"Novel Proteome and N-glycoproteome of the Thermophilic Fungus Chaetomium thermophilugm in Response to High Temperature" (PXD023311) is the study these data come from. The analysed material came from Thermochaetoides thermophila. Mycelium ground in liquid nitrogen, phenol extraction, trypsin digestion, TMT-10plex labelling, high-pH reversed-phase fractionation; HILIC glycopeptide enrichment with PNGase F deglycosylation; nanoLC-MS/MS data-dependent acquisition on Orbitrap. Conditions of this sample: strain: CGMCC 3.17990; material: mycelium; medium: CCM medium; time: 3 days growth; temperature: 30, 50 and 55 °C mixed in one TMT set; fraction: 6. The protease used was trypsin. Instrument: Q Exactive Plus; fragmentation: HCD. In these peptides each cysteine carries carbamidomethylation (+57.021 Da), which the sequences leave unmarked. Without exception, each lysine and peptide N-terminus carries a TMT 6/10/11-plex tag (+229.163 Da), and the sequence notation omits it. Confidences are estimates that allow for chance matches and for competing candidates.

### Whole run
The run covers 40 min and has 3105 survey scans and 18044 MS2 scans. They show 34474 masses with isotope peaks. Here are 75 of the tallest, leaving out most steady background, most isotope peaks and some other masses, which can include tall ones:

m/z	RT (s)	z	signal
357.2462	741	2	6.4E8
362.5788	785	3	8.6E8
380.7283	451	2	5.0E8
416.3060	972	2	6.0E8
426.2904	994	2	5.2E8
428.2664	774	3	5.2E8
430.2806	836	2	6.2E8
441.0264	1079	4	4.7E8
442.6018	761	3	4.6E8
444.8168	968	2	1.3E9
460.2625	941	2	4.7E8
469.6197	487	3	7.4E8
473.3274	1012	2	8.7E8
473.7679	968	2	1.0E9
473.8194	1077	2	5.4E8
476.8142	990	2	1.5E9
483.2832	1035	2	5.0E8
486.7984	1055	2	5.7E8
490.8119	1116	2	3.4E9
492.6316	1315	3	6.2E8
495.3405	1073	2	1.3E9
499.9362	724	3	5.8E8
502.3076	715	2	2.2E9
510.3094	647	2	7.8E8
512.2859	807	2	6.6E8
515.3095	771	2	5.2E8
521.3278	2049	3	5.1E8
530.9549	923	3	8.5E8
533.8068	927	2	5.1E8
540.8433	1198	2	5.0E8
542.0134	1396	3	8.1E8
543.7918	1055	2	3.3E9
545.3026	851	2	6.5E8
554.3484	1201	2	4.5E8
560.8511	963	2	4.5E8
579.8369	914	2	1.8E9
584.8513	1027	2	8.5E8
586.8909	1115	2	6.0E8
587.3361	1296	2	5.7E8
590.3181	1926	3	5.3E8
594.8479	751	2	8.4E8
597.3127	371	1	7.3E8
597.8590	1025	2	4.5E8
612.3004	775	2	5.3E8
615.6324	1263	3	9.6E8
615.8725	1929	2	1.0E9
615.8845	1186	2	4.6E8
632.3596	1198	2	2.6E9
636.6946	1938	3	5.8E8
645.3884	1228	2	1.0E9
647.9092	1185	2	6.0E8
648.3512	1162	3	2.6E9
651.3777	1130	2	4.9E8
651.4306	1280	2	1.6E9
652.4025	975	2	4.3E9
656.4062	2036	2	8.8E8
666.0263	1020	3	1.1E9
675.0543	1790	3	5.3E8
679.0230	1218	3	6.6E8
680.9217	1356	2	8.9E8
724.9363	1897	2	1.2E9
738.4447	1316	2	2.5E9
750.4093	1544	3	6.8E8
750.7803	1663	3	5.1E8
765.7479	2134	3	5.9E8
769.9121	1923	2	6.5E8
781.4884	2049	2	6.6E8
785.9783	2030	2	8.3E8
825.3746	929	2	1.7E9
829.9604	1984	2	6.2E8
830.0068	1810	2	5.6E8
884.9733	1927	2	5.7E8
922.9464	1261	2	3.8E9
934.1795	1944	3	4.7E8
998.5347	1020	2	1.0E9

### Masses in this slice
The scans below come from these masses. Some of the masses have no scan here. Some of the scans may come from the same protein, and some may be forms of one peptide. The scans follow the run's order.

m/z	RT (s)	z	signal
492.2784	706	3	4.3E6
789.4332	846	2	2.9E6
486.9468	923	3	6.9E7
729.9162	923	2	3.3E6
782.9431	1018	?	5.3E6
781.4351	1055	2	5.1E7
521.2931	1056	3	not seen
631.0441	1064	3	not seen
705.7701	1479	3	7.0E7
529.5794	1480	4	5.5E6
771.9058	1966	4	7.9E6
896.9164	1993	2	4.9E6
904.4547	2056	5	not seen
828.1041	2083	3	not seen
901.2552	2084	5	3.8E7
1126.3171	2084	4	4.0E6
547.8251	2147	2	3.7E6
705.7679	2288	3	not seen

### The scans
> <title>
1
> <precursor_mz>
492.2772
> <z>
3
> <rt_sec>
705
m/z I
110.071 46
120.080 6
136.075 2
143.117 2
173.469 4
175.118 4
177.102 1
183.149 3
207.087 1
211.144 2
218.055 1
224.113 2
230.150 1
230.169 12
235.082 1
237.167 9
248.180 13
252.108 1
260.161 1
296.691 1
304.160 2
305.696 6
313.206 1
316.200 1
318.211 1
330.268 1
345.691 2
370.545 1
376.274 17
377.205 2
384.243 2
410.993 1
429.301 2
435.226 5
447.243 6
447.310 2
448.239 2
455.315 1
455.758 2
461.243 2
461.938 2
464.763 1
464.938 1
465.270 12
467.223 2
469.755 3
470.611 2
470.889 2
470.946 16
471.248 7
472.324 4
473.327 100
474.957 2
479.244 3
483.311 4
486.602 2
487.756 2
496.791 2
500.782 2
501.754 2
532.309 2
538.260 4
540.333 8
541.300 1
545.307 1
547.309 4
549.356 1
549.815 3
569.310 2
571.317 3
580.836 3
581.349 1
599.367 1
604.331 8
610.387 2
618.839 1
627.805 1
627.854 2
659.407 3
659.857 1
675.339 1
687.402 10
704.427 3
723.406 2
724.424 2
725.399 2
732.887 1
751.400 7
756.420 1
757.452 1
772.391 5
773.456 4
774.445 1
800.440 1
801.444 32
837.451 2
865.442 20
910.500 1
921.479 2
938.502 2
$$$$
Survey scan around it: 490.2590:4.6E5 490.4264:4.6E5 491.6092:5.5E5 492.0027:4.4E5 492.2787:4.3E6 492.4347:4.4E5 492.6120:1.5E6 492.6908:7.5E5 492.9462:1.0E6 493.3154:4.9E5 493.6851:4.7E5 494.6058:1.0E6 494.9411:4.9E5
Annotation:
m/z 473.327: y2
m/z 110.071: imm H
m/z 801.444: b6-CH4SO
m/z 865.442: b6
m/z 376.274: y1
m/z 470.946: parent-CH4SO+++
m/z 230.169: cleaved tag
m/z 687.402: b5-CH4SO
m/z 237.167: y2++
m/z 540.333: b4-CH4SO
m/z 604.331: b4
m/z 751.400: b5
m/z 305.696: y3++
m/z 120.080: imm F
m/z 483.311: b3-CH4SO
m/z 547.309: b3
m/z 549.815: y8++
m/z 486.602: parent-NH3+++
m/z 501.754: b7++
m/z 384.243: b2-CH4SO
m/z 224.113: int. NH-CO
m/z 610.387: y3
m/z 938.502: b7-CH4SO
m/z 448.239: b2
m/z 723.406: a5
m/z 837.451: a6
m/z 377.205: b1
m/z 724.424: y4
m/z 455.315: y2-H2O
m/z 252.108: int. NH
m/z 464.763: y6++
m/z 541.300: y8-NH3++
Leading candidate: M[Oxidation]AVGFNHPK
Match probability: 0.99
Protein: Spermidine synthase-like protein (CTHT_0062570, G0SE62, Chaetomium thermophilum)

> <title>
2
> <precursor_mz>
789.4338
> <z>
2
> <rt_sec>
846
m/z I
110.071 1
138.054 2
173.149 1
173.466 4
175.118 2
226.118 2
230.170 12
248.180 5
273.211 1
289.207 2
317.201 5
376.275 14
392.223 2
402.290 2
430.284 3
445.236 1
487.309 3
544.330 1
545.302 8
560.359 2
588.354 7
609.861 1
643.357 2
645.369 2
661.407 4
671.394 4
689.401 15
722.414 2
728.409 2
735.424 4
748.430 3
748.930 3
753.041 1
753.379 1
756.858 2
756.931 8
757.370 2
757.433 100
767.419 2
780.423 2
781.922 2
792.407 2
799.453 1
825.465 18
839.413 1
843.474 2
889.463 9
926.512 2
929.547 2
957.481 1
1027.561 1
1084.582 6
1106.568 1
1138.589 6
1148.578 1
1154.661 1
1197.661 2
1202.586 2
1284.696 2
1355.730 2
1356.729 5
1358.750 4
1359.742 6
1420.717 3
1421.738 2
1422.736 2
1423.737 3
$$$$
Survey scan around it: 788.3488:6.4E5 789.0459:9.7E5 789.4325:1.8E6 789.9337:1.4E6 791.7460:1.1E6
Annotation:
m/z 757.433: parent-CH4SO++
m/z 825.465: b7-H2O
m/z 689.401: b5
m/z 376.275: y1
m/z 230.170: cleaved tag
m/z 889.463: y6
m/z 588.354: b4
m/z 1084.582: y9-CH4SO
m/z 1138.589: b10-CH4SO
m/z 317.201: b1
m/z 671.394: b5-H2O
m/z 661.407: a5
m/z 430.284: b2
m/z 487.309: b3
m/z 289.207: a1
m/z 1202.586: b10
m/z 402.290: a2
m/z 728.409: y5-CH4SO
m/z 780.423: parent-H2O++
m/z 926.512: y7-CH4SO
m/z 843.474: b7
m/z 1197.661: y10-CH4SO
m/z 560.359: a4
m/z 792.407: y5
m/z 1148.578: y9
m/z 1027.561: y8-CH4SO
m/z 445.236: y6++
Leading candidate: SLGTTPGPM[Oxidation]DK
Match probability: 0.99
Protein: uracil phosphoribosyltransferase (CTHT_0026710, G0S6M2, Chaetomium thermophilum)

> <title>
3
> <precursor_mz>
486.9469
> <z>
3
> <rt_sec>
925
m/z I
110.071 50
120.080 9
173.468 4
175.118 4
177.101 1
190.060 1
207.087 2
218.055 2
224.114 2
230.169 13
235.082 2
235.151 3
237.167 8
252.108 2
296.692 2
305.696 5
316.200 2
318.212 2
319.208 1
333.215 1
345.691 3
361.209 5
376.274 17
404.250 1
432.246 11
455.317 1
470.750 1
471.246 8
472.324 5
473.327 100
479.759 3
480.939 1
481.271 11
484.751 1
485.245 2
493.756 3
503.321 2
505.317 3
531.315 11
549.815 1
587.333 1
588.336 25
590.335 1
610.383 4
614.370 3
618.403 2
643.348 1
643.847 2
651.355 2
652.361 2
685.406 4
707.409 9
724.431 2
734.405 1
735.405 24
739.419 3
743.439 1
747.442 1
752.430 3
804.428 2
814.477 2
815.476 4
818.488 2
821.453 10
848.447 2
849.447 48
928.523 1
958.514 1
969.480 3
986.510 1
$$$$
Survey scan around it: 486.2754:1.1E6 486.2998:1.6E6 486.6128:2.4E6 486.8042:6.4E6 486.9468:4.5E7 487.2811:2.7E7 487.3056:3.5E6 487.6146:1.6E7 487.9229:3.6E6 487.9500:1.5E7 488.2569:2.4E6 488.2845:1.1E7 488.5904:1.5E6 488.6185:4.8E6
Relative to scan 1, the neutral mass is about 15.99 Da lighter. Shared peaks include scan 1's y1, y2, y2++, y3, y3++, y4 and y8++. Moved by the same mass: that scan's b1 to 361.209, b2 to 432.246, b3 to 531.315, b4 to 588.336, b5 to 735.405.
Annotation:
m/z 473.327: y2
m/z 110.071: imm H
m/z 849.447: b6
m/z 588.336: b4
m/z 735.405: b5
m/z 376.274: y1
m/z 230.169: cleaved tag
m/z 481.271: parent-NH3+++
m/z 531.315: b3
m/z 432.246: b2
m/z 821.453: a6
m/z 707.409: a5
m/z 120.080: imm F
m/z 237.167: y2++
m/z 305.696: y3++
m/z 361.209: b1
m/z 610.383: y3
m/z 493.756: b7++
m/z 969.480: b7-NH3
m/z 224.114: int. NH-CO
m/z 503.321: a3
m/z 252.108: int. NH
m/z 485.245: b7-NH3++
m/z 724.431: y4
m/z 333.215: a1
m/z 986.510: b7
m/z 958.514: a7
m/z 484.751: b7-H2O++
m/z 404.250: a2
m/z 928.523: y6
m/z 480.939: parent-H2O+++
m/z 455.317: y2-H2O
m/z 549.815: y8++
Leading candidate: MAVGFNHPK
Match probability: 0.99
Protein: Spermidine synthase-like protein (CTHT_0062570, G0SE62, Chaetomium thermophilum)

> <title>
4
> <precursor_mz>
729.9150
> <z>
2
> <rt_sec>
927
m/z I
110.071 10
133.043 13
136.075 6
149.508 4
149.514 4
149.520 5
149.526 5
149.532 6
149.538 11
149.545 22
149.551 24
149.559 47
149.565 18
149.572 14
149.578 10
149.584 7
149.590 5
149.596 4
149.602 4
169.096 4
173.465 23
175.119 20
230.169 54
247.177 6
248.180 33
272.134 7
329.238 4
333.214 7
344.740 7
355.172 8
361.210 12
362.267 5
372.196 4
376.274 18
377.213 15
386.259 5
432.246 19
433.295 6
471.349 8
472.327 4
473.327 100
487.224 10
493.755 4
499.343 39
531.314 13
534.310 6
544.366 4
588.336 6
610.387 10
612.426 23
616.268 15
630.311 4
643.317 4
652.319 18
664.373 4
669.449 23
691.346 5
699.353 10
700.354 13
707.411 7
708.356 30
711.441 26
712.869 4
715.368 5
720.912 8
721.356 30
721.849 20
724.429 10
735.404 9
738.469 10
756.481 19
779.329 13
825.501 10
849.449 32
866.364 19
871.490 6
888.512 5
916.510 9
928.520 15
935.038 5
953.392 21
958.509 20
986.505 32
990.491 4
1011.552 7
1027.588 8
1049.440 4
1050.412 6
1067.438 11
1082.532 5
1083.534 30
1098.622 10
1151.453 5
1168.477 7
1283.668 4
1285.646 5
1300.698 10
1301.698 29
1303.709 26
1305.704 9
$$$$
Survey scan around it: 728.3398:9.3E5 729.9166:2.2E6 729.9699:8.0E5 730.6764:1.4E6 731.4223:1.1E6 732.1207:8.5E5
Same neutral mass as scan 3, at another charge and at about the same time. Shared peaks include scan 3's b6, b7, b7++, y1, y2, y3, y4 and y6.
Annotation:
m/z 473.327: y2
m/z 230.169: cleaved tag
m/z 849.449: b6
m/z 986.505: b7
m/z 958.509: a7
m/z 432.246: b2
m/z 376.274: y1
m/z 928.520: y6
m/z 531.314: b3
m/z 361.210: b1
m/z 724.429: y4
m/z 610.387: y3
m/z 110.071: imm H
m/z 1098.622: y8
m/z 735.404: b5
m/z 720.912: parent-H2O++
m/z 1027.588: y7
m/z 707.411: a5
m/z 333.214: a1
m/z 588.336: b4
m/z 871.490: y5
m/z 493.755: b7++
Leading candidate: MAVGFNHPK
Match probability: 0.99
Protein: Spermidine synthase-like protein (CTHT_0062570, G0SE62, Chaetomium thermophilum)

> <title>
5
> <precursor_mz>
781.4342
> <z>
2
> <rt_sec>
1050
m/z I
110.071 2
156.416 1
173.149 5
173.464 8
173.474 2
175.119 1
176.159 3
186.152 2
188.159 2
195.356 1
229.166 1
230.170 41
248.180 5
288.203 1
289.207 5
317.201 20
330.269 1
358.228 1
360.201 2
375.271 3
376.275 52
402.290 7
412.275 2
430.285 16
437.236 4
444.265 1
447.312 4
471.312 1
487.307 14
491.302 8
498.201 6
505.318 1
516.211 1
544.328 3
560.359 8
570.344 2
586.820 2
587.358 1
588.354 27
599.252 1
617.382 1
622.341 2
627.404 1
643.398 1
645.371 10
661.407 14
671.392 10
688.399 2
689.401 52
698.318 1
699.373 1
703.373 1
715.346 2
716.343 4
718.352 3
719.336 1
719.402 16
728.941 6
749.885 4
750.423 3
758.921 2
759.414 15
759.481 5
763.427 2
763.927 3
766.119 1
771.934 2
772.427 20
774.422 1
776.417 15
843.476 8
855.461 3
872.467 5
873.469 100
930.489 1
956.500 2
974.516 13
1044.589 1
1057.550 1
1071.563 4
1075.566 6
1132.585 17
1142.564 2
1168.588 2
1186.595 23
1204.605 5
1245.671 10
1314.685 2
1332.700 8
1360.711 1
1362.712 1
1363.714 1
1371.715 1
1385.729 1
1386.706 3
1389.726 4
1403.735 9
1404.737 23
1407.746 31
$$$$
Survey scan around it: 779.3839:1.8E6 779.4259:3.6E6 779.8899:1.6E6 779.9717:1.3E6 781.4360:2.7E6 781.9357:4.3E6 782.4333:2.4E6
Against scan 2, the neutral mass is about 16.00 Da lighter. The peaks in common include scan 2's b1, b2, b3, b4, b5, b7 and y1. Moved by the same mass, divided by the ion's charge: that scan's b10 to 1186.595, y5 to 776.417, y6 to 873.469, y6++ to 437.236, y9 to 1132.585.
Annotation:
m/z 873.469: y6
m/z 376.275: y1
m/z 689.401: b5
m/z 230.170: cleaved tag
m/z 588.354: b4
m/z 1186.595: b10
m/z 772.427: parent-H2O++
m/z 317.201: b1
m/z 1132.585: y9
m/z 719.402: y4
m/z 430.285: b2
m/z 776.417: y5
m/z 487.307: b3
m/z 661.407: a5
m/z 974.516: y7
m/z 671.392: b5-H2O
m/z 1245.671: y10
m/z 843.476: b7
m/z 491.302: y2
m/z 560.359: a4
m/z 402.290: a2
m/z 1075.566: y8
m/z 498.201: int. PGPMD
m/z 289.207: a1
m/z 437.236: y6++
m/z 1071.563: b9
m/z 855.461: y6-H2O
m/z 570.344: b4-H2O
m/z 956.500: y7-H2O
m/z 622.341: y3
m/z 1168.588: b10-H2O
m/z 412.275: b2-H2O
m/z 1057.550: y8-H2O
Leading candidate: SLGTTPGPMDK
Match probability: 0.99
Protein: uracil phosphoribosyltransferase (CTHT_0026710, G0S6M2, Chaetomium thermophilum)

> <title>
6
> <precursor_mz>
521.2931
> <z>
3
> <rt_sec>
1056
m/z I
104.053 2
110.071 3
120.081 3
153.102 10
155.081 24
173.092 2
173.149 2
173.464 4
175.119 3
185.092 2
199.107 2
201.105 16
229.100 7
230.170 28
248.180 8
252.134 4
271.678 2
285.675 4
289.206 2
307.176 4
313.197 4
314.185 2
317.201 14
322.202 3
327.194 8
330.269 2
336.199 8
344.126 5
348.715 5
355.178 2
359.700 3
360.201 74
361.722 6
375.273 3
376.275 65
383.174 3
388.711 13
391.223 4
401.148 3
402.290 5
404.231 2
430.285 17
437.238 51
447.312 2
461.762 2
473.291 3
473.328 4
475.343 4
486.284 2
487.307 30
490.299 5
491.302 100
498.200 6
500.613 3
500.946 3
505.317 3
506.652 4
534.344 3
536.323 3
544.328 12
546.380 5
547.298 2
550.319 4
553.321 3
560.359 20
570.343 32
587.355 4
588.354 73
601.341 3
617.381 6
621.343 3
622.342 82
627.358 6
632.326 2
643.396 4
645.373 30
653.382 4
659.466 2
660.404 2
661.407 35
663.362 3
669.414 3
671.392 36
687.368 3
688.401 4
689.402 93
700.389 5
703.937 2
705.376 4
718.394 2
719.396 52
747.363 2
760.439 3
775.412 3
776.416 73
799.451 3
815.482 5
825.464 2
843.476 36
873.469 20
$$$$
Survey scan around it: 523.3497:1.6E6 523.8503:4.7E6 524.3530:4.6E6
Same neutral mass as scan 5, at another charge and at about the same time. Recurring here: that scan's b7, y1, y2, y3, y4, y5, y6 and y6++.
Annotation:
m/z 491.302: y2
m/z 689.402: b5
m/z 622.342: y3
m/z 360.201: y4++
m/z 588.354: b4
m/z 776.416: y5
m/z 376.275: y1
m/z 719.396: y4
m/z 437.238: y6++
m/z 671.392: b5-H2O
m/z 843.476: b7
m/z 661.407: a5
m/z 570.343: b4-H2O
m/z 487.307: b3
m/z 230.170: cleaved tag
m/z 155.081: int. PG
m/z 873.469: y6
m/z 560.359: a4
m/z 430.285: b2
m/z 201.105: int. PM-CO
m/z 317.201: b1
m/z 388.711: y5++
m/z 229.100: int. PM
m/z 498.200: int. PGPMD
m/z 402.290: a2
m/z 815.482: a7
m/z 344.126: int. PMD
m/z 252.134: int. PGP
m/z 473.291: y2-H2O
m/z 383.174: int. PGPM
m/z 401.148: int. GPMD
m/z 199.107: int. TP
m/z 104.053: imm M
m/z 289.206: a1
m/z 825.464: b7-H2O
Leading candidate: SLGTTPGPMDK
Match probability: 0.99
Protein: uracil phosphoribosyltransferase (CTHT_0026710, G0S6M2, Chaetomium thermophilum)

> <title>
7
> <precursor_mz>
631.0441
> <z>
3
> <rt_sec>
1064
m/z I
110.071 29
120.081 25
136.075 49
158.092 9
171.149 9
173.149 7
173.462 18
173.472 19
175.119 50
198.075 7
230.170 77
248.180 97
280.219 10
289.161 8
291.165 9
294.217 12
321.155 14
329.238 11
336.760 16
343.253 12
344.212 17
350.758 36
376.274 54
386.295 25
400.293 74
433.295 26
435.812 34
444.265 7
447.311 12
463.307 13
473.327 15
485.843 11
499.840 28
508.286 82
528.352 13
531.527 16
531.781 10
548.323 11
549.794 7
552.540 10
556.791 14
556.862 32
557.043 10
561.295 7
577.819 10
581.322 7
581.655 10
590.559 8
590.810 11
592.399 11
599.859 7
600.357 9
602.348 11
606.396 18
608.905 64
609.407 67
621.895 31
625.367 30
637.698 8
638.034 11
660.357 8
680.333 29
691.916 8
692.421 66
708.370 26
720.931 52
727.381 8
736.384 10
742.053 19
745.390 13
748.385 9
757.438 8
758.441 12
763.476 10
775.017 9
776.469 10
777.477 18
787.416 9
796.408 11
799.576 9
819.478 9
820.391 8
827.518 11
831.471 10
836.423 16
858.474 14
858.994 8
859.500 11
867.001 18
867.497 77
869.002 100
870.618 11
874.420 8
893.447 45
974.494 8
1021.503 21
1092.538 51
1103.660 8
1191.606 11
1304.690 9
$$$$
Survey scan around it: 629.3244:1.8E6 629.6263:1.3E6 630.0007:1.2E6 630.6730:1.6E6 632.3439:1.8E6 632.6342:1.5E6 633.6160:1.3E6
Annotation:
m/z 508.286: y4
m/z 230.170: cleaved tag
m/z 400.293: b3++
m/z 692.421: b10++
m/z 720.931: b11++
m/z 1092.538: y11
m/z 175.119: y1
m/z 136.075: imm Y
m/z 893.447: y9
m/z 350.758: b2++
m/z 435.812: b4++
m/z 556.862: b7++
m/z 625.367: parent-NH3+++
m/z 680.333: y6
m/z 499.840: b5++
m/z 1021.503: y10
m/z 777.477: b12++
m/z 606.396: b8++
m/z 836.423: y8
m/z 321.155: y2-NH3
m/z 528.352: b6++
m/z 294.217: b1++
m/z 1191.606: y12
m/z 870.618: b4
m/z 158.092: y1-NH3
m/z 799.576: b3
m/z 1304.690: y13
Leading candidate: KLVAQGGVGN[Deamidated]GLYR
Match probability: 0.99
Protein: Carrier protein (Ymc1)-like protein (CTHT_0016270, G0S278, Chaetomium thermophilum)

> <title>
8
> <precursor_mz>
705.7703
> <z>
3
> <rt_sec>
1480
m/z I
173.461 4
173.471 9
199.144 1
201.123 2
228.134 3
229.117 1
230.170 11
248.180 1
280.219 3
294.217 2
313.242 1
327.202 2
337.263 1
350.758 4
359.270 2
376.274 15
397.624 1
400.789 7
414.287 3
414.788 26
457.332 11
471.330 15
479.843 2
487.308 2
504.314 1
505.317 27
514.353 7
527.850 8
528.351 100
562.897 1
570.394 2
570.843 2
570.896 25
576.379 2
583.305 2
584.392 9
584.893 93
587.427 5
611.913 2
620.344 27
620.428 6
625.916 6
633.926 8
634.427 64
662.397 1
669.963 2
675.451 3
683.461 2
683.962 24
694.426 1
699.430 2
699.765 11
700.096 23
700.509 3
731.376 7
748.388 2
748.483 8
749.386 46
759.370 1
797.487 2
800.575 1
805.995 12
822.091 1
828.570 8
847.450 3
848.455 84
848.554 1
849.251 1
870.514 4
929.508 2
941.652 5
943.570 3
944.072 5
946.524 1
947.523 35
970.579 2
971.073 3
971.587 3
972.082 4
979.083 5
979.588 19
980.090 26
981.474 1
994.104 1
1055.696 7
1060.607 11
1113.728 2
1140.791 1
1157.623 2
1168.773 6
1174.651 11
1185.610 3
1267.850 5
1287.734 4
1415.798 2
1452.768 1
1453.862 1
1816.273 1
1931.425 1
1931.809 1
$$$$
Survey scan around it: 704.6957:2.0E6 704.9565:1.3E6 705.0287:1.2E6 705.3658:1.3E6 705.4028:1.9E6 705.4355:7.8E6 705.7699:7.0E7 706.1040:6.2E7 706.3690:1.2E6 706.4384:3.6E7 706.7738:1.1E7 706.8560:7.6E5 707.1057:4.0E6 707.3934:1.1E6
Annotation:
m/z 528.351: b5++
m/z 584.893: b6++
m/z 848.455: y5
m/z 634.427: b7++
m/z 749.386: y4
m/z 947.523: y6
m/z 505.317: y2
m/z 620.344: y3
m/z 414.788: b3++
m/z 683.962: b8++
m/z 700.096: parent-NH3+++
m/z 376.274: y1
m/z 471.330: b4++
m/z 805.995: b10++
m/z 230.170: cleaved tag
m/z 1060.607: y7
m/z 699.765: parent-H2O+++
m/z 1174.651: y8
m/z 828.570: b3
m/z 748.483: b9++
m/z 1055.696: b5
m/z 731.376: y4-H2O
m/z 625.916: b7-NH3++
m/z 1168.773: b6
m/z 1267.850: b7
m/z 941.652: b4
m/z 587.427: b1
m/z 350.758: b2++
m/z 870.514: b11++
m/z 1287.734: y9
m/z 700.509: b2
m/z 675.451: b8-NH3++
m/z 228.134: int. IN
m/z 294.217: b1++
m/z 487.308: y2-H2O
m/z 576.379: b6-NH3++
m/z 929.508: y6-H2O
m/z 201.123: int. VE-CO
m/z 797.487: b10-NH3++
m/z 327.202: int. NLV
m/z 1157.623: y8-NH3
m/z 1415.798: y10
m/z 1140.791: a6
m/z 229.117: int. VE
m/z 199.144: int. VV
m/z 800.575: a3
Leading candidate: KLQINLVVEDEK
Match probability: 0.99
Protein: Elongation factor 1-beta (CTHT_0047780, G0SAU1, Chaetomium thermophilum)

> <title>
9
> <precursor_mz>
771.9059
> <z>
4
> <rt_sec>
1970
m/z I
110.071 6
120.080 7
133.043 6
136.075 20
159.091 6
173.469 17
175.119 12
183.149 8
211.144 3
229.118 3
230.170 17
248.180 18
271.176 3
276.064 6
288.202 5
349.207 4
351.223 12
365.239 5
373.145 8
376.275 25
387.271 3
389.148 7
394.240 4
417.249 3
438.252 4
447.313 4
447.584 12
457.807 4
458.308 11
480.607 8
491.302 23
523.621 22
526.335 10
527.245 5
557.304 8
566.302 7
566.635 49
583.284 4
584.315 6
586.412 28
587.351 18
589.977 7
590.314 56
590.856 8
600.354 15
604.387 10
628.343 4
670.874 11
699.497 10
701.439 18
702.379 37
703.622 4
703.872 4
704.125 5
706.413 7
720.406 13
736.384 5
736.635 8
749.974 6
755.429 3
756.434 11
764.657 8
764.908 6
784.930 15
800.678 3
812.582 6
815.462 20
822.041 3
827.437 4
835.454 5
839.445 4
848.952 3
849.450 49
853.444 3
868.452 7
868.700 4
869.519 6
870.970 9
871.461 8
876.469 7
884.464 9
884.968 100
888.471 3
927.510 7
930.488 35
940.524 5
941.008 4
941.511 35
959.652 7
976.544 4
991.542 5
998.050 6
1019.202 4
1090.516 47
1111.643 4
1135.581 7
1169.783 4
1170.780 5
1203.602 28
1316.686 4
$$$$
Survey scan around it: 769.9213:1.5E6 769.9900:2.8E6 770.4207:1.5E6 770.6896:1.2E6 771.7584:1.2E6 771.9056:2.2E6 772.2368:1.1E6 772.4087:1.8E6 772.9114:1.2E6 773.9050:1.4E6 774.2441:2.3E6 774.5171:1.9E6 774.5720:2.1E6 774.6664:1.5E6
Annotation:
m/z 884.968: b11++
m/z 590.314: b11+++
m/z 566.635: b10+++
m/z 849.450: b10++
m/z 1090.516: y9
m/z 702.379: y6
m/z 930.488: y8
m/z 941.511: b12++
m/z 1203.602: y10
m/z 523.621: b9+++
m/z 815.462: y7
m/z 587.351: y5
m/z 230.170: cleaved tag
m/z 784.930: b9++
m/z 720.406: b8++
m/z 351.223: b5+++
m/z 175.119: y1
m/z 447.584: b7+++
m/z 670.874: b7++
m/z 458.308: y4
m/z 526.335: b5++
m/z 480.607: b8+++
m/z 590.856: b6++
m/z 1135.581: b15++
m/z 389.148: int. ECV
m/z 998.050: b13++
m/z 276.064: int. CD
m/z 110.071: imm H
m/z 133.043: imm C(cam)
m/z 288.202: y2
m/z 394.240: b6+++
m/z 1316.686: y11
m/z 457.807: b4++
m/z 387.271: y3
m/z 229.118: int. VE
m/z 271.176: y2-NH3
Leading candidate: EVVKHECVEEAILCDIDEAVIR
Match probability: 0.99
Protein: Spermidine synthase-like protein (CTHT_0062570, G0SE62, Chaetomium thermophilum)

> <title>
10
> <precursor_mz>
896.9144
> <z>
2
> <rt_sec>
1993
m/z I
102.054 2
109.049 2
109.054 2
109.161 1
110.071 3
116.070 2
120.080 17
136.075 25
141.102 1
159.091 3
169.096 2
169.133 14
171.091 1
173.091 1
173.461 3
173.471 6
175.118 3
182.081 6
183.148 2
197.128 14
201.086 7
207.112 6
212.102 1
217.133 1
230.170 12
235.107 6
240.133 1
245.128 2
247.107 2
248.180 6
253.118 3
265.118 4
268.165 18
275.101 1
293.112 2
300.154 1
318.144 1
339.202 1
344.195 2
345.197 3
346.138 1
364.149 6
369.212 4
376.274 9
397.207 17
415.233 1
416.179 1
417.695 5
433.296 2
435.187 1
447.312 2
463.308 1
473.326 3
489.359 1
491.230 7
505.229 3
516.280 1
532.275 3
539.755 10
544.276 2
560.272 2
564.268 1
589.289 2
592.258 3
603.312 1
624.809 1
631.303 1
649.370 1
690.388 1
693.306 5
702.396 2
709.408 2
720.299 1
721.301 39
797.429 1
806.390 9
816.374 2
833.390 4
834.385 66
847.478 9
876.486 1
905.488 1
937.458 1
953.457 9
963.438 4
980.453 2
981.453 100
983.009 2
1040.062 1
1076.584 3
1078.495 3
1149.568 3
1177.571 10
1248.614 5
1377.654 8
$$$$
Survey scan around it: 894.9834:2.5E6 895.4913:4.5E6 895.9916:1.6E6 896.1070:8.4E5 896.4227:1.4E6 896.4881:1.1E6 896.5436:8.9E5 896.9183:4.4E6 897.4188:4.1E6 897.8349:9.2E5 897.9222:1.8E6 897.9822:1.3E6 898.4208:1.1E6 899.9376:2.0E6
Annotation:
m/z 981.453: b6
m/z 834.385: b5
m/z 721.301: b4
m/z 136.075: imm Y
m/z 268.165: int. PVA
m/z 120.080: imm F
m/z 397.207: int. PVAE
m/z 169.133: int. PV-CO
m/z 197.128: int. PV
m/z 230.170: cleaved tag
m/z 1177.571: b8
m/z 953.457: a6
m/z 806.390: a5
m/z 1377.654: b10
m/z 201.086: int. AE
m/z 364.149: int. AEY
m/z 182.081: y1
m/z 235.107: y2-H2O
m/z 1248.614: b9
m/z 693.306: a4
m/z 963.438: b6-H2O
m/z 265.118: int. EY-CO
m/z 253.118: y2
m/z 505.229: b2
m/z 345.197: b1
m/z 592.258: b3
m/z 816.374: b5-H2O
m/z 293.112: int. EY
m/z 344.195: int. FPV
m/z 245.128: int. FP
m/z 102.054: imm E
m/z 560.272: int. PVAEY
m/z 275.101: int. EY-H2O
m/z 217.133: int. FP-CO
m/z 300.154: int. VAE
m/z 416.179: y3
m/z 415.233: int. FPVA
m/z 631.303: int. PVAEYA
m/z 173.091: int. AE-CO
m/z 346.138: int. AEY-H2O
m/z 564.268: a3
m/z 435.187: int. AEYA
Leading candidate: DCSEIFPVAEYAY
Match probability: 0.99
Protein: Spermidine synthase-like protein (CTHT_0062570, G0SE62, Chaetomium thermophilum)

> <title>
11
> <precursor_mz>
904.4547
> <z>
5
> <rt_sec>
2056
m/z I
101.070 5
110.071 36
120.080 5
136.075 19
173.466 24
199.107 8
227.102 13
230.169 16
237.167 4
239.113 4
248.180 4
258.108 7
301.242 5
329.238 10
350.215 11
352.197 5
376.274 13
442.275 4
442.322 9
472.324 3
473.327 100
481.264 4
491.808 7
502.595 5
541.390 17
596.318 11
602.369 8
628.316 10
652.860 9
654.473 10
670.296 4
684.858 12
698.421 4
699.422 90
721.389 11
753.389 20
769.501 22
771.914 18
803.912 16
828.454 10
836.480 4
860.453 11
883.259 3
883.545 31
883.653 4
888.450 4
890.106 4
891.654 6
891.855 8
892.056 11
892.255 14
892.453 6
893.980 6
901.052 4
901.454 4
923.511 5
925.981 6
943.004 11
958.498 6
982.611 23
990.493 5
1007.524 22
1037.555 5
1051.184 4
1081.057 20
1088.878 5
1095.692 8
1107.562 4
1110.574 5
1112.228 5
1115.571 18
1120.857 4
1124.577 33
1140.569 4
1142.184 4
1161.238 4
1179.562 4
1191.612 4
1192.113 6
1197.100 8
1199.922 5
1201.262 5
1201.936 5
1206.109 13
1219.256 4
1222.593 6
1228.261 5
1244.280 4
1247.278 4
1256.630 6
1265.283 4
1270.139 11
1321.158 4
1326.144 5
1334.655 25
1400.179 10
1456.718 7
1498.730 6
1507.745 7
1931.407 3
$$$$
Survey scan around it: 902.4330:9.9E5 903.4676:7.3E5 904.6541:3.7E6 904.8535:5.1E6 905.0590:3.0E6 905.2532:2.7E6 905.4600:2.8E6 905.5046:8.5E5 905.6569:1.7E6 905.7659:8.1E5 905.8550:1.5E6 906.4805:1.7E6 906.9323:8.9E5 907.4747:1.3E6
Annotation:
m/z 473.327: y2
m/z 699.422: y4
m/z 110.071: imm H
m/z 1124.577: b17++
m/z 883.545: b6
m/z 1334.655: b20++
m/z 982.611: b7
m/z 769.501: b5
m/z 1007.524: b15++
m/z 1081.057: b16++
m/z 753.389: y11++
m/z 136.075: imm Y
m/z 771.914: y12-CH4SO++
m/z 1115.571: b17-H2O++
m/z 541.390: b3
m/z 230.169: cleaved tag
m/z 803.912: y12++
m/z 892.255: parent-CH4SO^5 3rd isotope
m/z 1206.109: b18++
m/z 227.102: int. PE
m/z 376.274: y1
m/z 684.858: y10++
m/z 860.453: y13++
m/z 892.056: parent-CH4SO^5 2nd isotope
m/z 943.004: b14++
m/z 721.389: y11-CH4SO++
m/z 1270.139: b19++
m/z 350.215: y4++
m/z 596.318: y9-CH4SO++
m/z 628.316: y9++
m/z 1400.179: b21++
m/z 329.238: b1
m/z 654.473: b4
m/z 828.454: y13-CH4SO++
m/z 442.322: b2
m/z 652.860: y10-CH4SO++
m/z 1197.100: b18-H2O++
m/z 891.855: parent-CH4SO^5 isotope
m/z 199.107: int. PE-CO
m/z 602.369: y3
m/z 1095.692: b8
m/z 1456.718: b22++
m/z 258.108: int. QE
m/z 891.654: parent-CH4SO^5
m/z 1498.730: b23-NH3++
m/z 925.981: y14++
m/z 893.980: y14-CH4SO++
m/z 958.498: y15-CH4SO++
m/z 352.197: int. ITH
m/z 502.595: y11+++
m/z 301.242: a1
m/z 120.080: imm F
m/z 990.493: y15++
m/z 1112.228: b26+++
m/z 1228.261: b29+++
m/z 1037.555: y7
m/z 1326.144: b20-NH3++
m/z 101.070: imm Q
m/z 923.511: y6
m/z 239.113: int. TH
m/z 1179.562: y18++
m/z 901.052: parent-NH3^5
m/z 237.167: y2++
m/z 1161.238: b27+++
m/z 836.480: y5
Leading candidate: VLVLDNVIQCTERDEFSYQEMITHLAM[Oxidation]NSHPEPK
Match probability: 0.99
Protein: Spermidine synthase-like protein (CTHT_0062570, G0SE62, Chaetomium thermophilum)

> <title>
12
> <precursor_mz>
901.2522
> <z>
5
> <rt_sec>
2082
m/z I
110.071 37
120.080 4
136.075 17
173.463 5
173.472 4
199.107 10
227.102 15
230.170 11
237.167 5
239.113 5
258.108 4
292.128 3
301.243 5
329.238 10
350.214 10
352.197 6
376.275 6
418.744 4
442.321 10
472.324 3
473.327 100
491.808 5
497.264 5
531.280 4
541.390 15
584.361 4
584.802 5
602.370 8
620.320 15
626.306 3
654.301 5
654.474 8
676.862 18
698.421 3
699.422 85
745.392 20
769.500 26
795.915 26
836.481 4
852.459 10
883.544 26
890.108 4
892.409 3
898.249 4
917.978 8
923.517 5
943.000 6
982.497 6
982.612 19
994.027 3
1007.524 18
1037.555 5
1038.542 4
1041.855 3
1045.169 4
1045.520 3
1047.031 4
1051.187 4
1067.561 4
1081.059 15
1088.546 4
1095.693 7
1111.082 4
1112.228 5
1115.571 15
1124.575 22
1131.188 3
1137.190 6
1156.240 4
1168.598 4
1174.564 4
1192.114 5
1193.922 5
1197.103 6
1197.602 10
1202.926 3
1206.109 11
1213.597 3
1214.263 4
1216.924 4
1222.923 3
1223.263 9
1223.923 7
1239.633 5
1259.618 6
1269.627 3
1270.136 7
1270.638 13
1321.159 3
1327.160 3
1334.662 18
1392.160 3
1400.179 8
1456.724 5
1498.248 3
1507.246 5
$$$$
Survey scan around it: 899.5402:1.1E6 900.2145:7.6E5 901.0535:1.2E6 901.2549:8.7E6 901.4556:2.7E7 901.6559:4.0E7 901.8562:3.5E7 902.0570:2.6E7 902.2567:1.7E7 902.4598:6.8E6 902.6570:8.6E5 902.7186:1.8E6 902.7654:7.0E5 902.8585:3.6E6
Against scan 11, the neutral mass is about 16.01 Da lighter. The peaks in common include that scan's y2, y2++, y3, y4, y4++, y5, y6 and y7. Moved by the same mass, divided by the ion's charge: that scan's b29+++ to 1222.923, y9++ to 620.320, y10++ to 676.862, y11++ to 745.392, y11+++ to 497.264.
Annotation:
m/z 473.327: y2
m/z 699.422: y4
m/z 110.071: imm H
m/z 795.915: y12++
m/z 883.544: b6
m/z 769.500: b5
m/z 1124.575: b17++
m/z 745.392: y11++
m/z 982.612: b7
m/z 1007.524: b15++
m/z 676.862: y10++
m/z 1334.662: b20++
m/z 136.075: imm Y
m/z 541.390: b3
m/z 620.320: y9++
m/z 1081.059: b16++
m/z 1115.571: b17-H2O++
m/z 227.102: int. PE
m/z 1270.638: b19++ isotope
m/z 230.170: cleaved tag
m/z 1206.109: b18++
m/z 1197.602: b18-NH3++
m/z 852.459: y13++
m/z 199.107: int. PE-CO
m/z 329.238: b1
m/z 350.214: y4++
m/z 442.321: b2
m/z 1223.263: b29+++ isotope
m/z 1400.179: b21++
m/z 654.474: b4
m/z 602.370: y3
m/z 917.978: y14++
m/z 1095.693: b8
m/z 1270.136: b19++
m/z 352.197: int. ITH
m/z 943.000: b14++
m/z 1197.103: b18-H2O++
m/z 376.275: y1
m/z 982.497: y15++
m/z 239.113: int. TH
m/z 497.264: y11+++
m/z 1112.228: b26+++
m/z 1037.555: y7
m/z 237.167: y2++
m/z 1507.246: b23++
m/z 584.802: y8++
m/z 1193.922: b28+++
m/z 301.243: a1
m/z 1456.724: b22++
m/z 1239.633: y9
m/z 923.517: y6
m/z 258.108: int. QE
m/z 120.080: imm F
m/z 1088.546: b25+++
m/z 1168.598: y8
m/z 584.361: y3-H2O
m/z 418.744: y5++
m/z 836.481: y5
m/z 1222.923: b29+++
m/z 292.128: int. YQ
m/z 1498.248: b23-H2O++
Leading candidate: VLVLDNVIQCTERDEFSYQEMITHLAMNSHPEPK
Match probability: 0.99
Protein: Spermidine synthase-like protein (CTHT_0062570, G0SE62, Chaetomium thermophilum)

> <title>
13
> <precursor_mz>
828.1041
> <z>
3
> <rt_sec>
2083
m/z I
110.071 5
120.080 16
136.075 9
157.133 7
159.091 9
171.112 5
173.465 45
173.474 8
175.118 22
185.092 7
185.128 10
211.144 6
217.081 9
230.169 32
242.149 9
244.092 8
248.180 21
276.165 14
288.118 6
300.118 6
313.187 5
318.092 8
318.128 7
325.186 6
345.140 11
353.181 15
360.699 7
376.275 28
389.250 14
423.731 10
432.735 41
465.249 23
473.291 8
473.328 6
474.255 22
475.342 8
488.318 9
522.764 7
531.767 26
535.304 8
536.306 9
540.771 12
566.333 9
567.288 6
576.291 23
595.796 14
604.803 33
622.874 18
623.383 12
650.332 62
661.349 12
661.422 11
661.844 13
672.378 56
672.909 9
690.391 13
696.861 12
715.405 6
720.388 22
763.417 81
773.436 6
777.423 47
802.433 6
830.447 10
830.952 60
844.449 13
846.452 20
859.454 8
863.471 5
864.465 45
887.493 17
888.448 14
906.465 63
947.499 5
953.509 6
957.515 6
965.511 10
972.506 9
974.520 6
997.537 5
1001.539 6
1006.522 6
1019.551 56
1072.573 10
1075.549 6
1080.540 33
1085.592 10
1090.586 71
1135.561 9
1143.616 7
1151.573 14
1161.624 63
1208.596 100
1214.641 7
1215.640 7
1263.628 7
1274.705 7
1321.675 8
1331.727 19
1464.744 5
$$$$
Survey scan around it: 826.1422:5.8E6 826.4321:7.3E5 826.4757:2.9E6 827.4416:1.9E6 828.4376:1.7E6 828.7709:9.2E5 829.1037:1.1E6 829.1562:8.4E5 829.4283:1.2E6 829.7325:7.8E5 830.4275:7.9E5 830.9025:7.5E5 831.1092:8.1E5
Annotation:
m/z 1208.596: b10
m/z 763.417: b5
m/z 1090.586: y9
m/z 906.465: y7
m/z 1161.624: y10
m/z 650.332: b4
m/z 672.378: y5-H2O
m/z 1019.551: y8
m/z 777.423: y6
m/z 864.465: b6
m/z 1080.540: b8
m/z 230.169: cleaved tag
m/z 175.118: y1
m/z 846.452: b6-H2O
m/z 1331.727: y12
m/z 120.080: imm F
m/z 1151.573: b9
m/z 276.165: y2
m/z 389.250: y3
m/z 888.448: y7-H2O
m/z 690.391: y5
m/z 345.140: int. TDAG
m/z 185.128: int. LA
m/z 1072.573: y9-H2O
m/z 965.511: b7
m/z 217.081: int. TD
m/z 488.318: y4
m/z 159.091: imm W
m/z 242.149: int. AGL
m/z 1321.675: b11
m/z 535.304: b3
m/z 244.092: int. DAG
m/z 318.128: int. TTD
m/z 157.133: int. LA-CO
m/z 1274.705: y11
m/z 1143.616: y10-H2O
m/z 1001.539: y8-H2O
m/z 300.118: int. TTD-H2O
m/z 288.118: int. TDA
m/z 947.499: b7-H2O
m/z 171.112: int. GL
m/z 313.187: int. AGLA
Leading candidate: GFTDLTTDAGLAALESW[Oxidation]VLTR
Match probability: 0.90
Protein: Elongation factor 1-beta (CTHT_0047780, G0SAU1, Chaetomium thermophilum)

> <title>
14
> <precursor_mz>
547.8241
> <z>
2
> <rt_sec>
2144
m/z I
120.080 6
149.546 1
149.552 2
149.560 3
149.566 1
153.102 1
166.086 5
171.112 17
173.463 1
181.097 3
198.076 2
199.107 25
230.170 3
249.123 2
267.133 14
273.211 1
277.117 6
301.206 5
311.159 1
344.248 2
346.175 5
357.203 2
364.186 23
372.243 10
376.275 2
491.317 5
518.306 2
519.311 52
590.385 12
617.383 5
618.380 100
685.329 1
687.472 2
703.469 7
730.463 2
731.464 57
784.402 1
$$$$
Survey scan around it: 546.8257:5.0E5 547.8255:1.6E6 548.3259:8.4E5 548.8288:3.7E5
Annotation:
m/z 618.380: b4
m/z 731.464: b5
m/z 519.311: b3
m/z 199.107: int. PT
m/z 364.186: y3
m/z 171.112: int. PT-CO
m/z 267.133: y2
m/z 590.385: a4
m/z 372.243: b2
m/z 703.469: a5
m/z 120.080: imm F
m/z 346.175: y3-H2O
m/z 166.086: y1
m/z 301.206: b1
m/z 491.317: a3
m/z 181.097: int. PT-H2O
m/z 230.170: cleaved tag
m/z 249.123: y2-H2O
m/z 344.248: a2
m/z 273.211: a1
Leading candidate: AAFVLPTF
Match probability: 0.99
Protein: Spermidine synthase-like protein (CTHT_0062570, G0SE62, Chaetomium thermophilum)

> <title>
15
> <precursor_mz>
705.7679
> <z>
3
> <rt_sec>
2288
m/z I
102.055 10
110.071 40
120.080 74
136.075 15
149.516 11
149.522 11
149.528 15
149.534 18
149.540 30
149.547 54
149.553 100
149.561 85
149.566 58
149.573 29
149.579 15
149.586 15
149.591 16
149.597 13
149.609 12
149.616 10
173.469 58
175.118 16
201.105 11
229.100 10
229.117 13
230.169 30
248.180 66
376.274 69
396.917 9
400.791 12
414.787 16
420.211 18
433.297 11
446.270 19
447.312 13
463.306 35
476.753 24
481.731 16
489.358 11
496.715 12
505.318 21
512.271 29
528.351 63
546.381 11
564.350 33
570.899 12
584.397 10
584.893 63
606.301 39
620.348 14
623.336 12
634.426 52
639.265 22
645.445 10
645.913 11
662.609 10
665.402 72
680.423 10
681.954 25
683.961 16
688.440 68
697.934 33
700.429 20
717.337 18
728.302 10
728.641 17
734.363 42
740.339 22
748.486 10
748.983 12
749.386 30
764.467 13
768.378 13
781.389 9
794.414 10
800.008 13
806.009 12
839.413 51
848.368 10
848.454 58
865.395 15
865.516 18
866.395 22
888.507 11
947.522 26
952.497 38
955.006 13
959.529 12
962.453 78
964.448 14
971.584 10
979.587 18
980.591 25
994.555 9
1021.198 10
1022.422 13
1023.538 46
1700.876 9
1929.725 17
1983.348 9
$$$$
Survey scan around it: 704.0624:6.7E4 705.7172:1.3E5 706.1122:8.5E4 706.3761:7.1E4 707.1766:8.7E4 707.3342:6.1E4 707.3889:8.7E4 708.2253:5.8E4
The same precursor as scan 8, but 13 min later. Recurring here: that scan's b8++, b9++, y1, y2, y3, y4, y5 and y6.
Annotation:
m/z 376.274: y1
m/z 528.351: b5++
m/z 584.893: b6++
m/z 848.454: y5
m/z 634.426: b7++
m/z 749.386: y4
m/z 230.169: cleaved tag
m/z 947.522: y6
m/z 505.318: y2
m/z 414.787: b3++
m/z 683.961: b8++
m/z 620.348: y3
m/z 748.983: b9++ isotope
m/z 102.055: imm E
m/z 748.486: b9++
Leading candidate: KLQINLVVEDEK
Match probability: 0.99
Protein: Elongation factor 1-beta (CTHT_0047780, G0SAU1, Chaetomium thermophilum)

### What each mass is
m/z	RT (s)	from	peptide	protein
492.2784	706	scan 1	M[Oxidation]AVGFNHPK	Spermidine synthase-like protein (G0SE62)
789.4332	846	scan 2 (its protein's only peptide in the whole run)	SLGTTPGPM[Oxidation]DK	uracil phosphoribosyltransferase (G0S6M2) (rests on one peptide)
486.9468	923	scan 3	MAVGFNHPK	Spermidine synthase-like protein (G0SE62)
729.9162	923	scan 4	MAVGFNHPK	Spermidine synthase-like protein (G0SE62)
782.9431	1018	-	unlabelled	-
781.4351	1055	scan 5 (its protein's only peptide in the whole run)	SLGTTPGPMDK	uracil phosphoribosyltransferase (G0S6M2) (rests on one peptide)
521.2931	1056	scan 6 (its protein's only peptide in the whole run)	SLGTTPGPMDK	uracil phosphoribosyltransferase (G0S6M2) (rests on one peptide)
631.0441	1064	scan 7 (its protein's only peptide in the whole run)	KLVAQGGVGN[Deamidated]GLYR	Carrier protein (Ymc1)-like protein (G0S278) (rests on one peptide)
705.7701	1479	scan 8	KLQINLVVEDEK	Elongation factor 1-beta (G0SAU1)
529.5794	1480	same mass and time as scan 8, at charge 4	KLQINLVVEDEK	Elongation factor 1-beta (G0SAU1)
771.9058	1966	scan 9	EVVKHECVEEAILCDIDEAVIR	Spermidine synthase-like protein (G0SE62)
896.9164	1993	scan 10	DCSEIFPVAEYAY	Spermidine synthase-like protein (G0SE62)
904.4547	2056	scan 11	VLVLDNVIQCTERDEFSYQEMITHLAM[Oxidation]NSHPEPK	Spermidine synthase-like protein (G0SE62)
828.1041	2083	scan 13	GFTDLTTDAGLAALESW[Oxidation]VLTR	Elongation factor 1-beta (G0SAU1)
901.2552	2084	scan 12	VLVLDNVIQCTERDEFSYQEMITHLAMNSHPEPK	Spermidine synthase-like protein (G0SE62)
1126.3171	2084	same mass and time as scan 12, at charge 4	VLVLDNVIQCTERDEFSYQEMITHLAMNSHPEPK	Spermidine synthase-like protein (G0SE62)
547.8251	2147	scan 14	AAFVLPTF	Spermidine synthase-like protein (G0SE62)
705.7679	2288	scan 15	KLQINLVVEDEK	Elongation factor 1-beta (G0SAU1)

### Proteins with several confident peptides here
- Scans 1, 3, 4, 9, 10, 11, 12 and 14: 5 peptides of Spermidine synthase-like protein (CTHT_0062570, G0SE62, Chaetomium thermophilum). These scans cover residues 58-91, 106-127, 136-144, 220-232 and 282-289 of its 296 residues.
- Scans 8, 13 and 15: 2 peptides of Elongation factor 1-beta (CTHT_0047780, G0SAU1, Chaetomium thermophilum). These scans cover residues 2-22 and 187-198 of its 226 residues.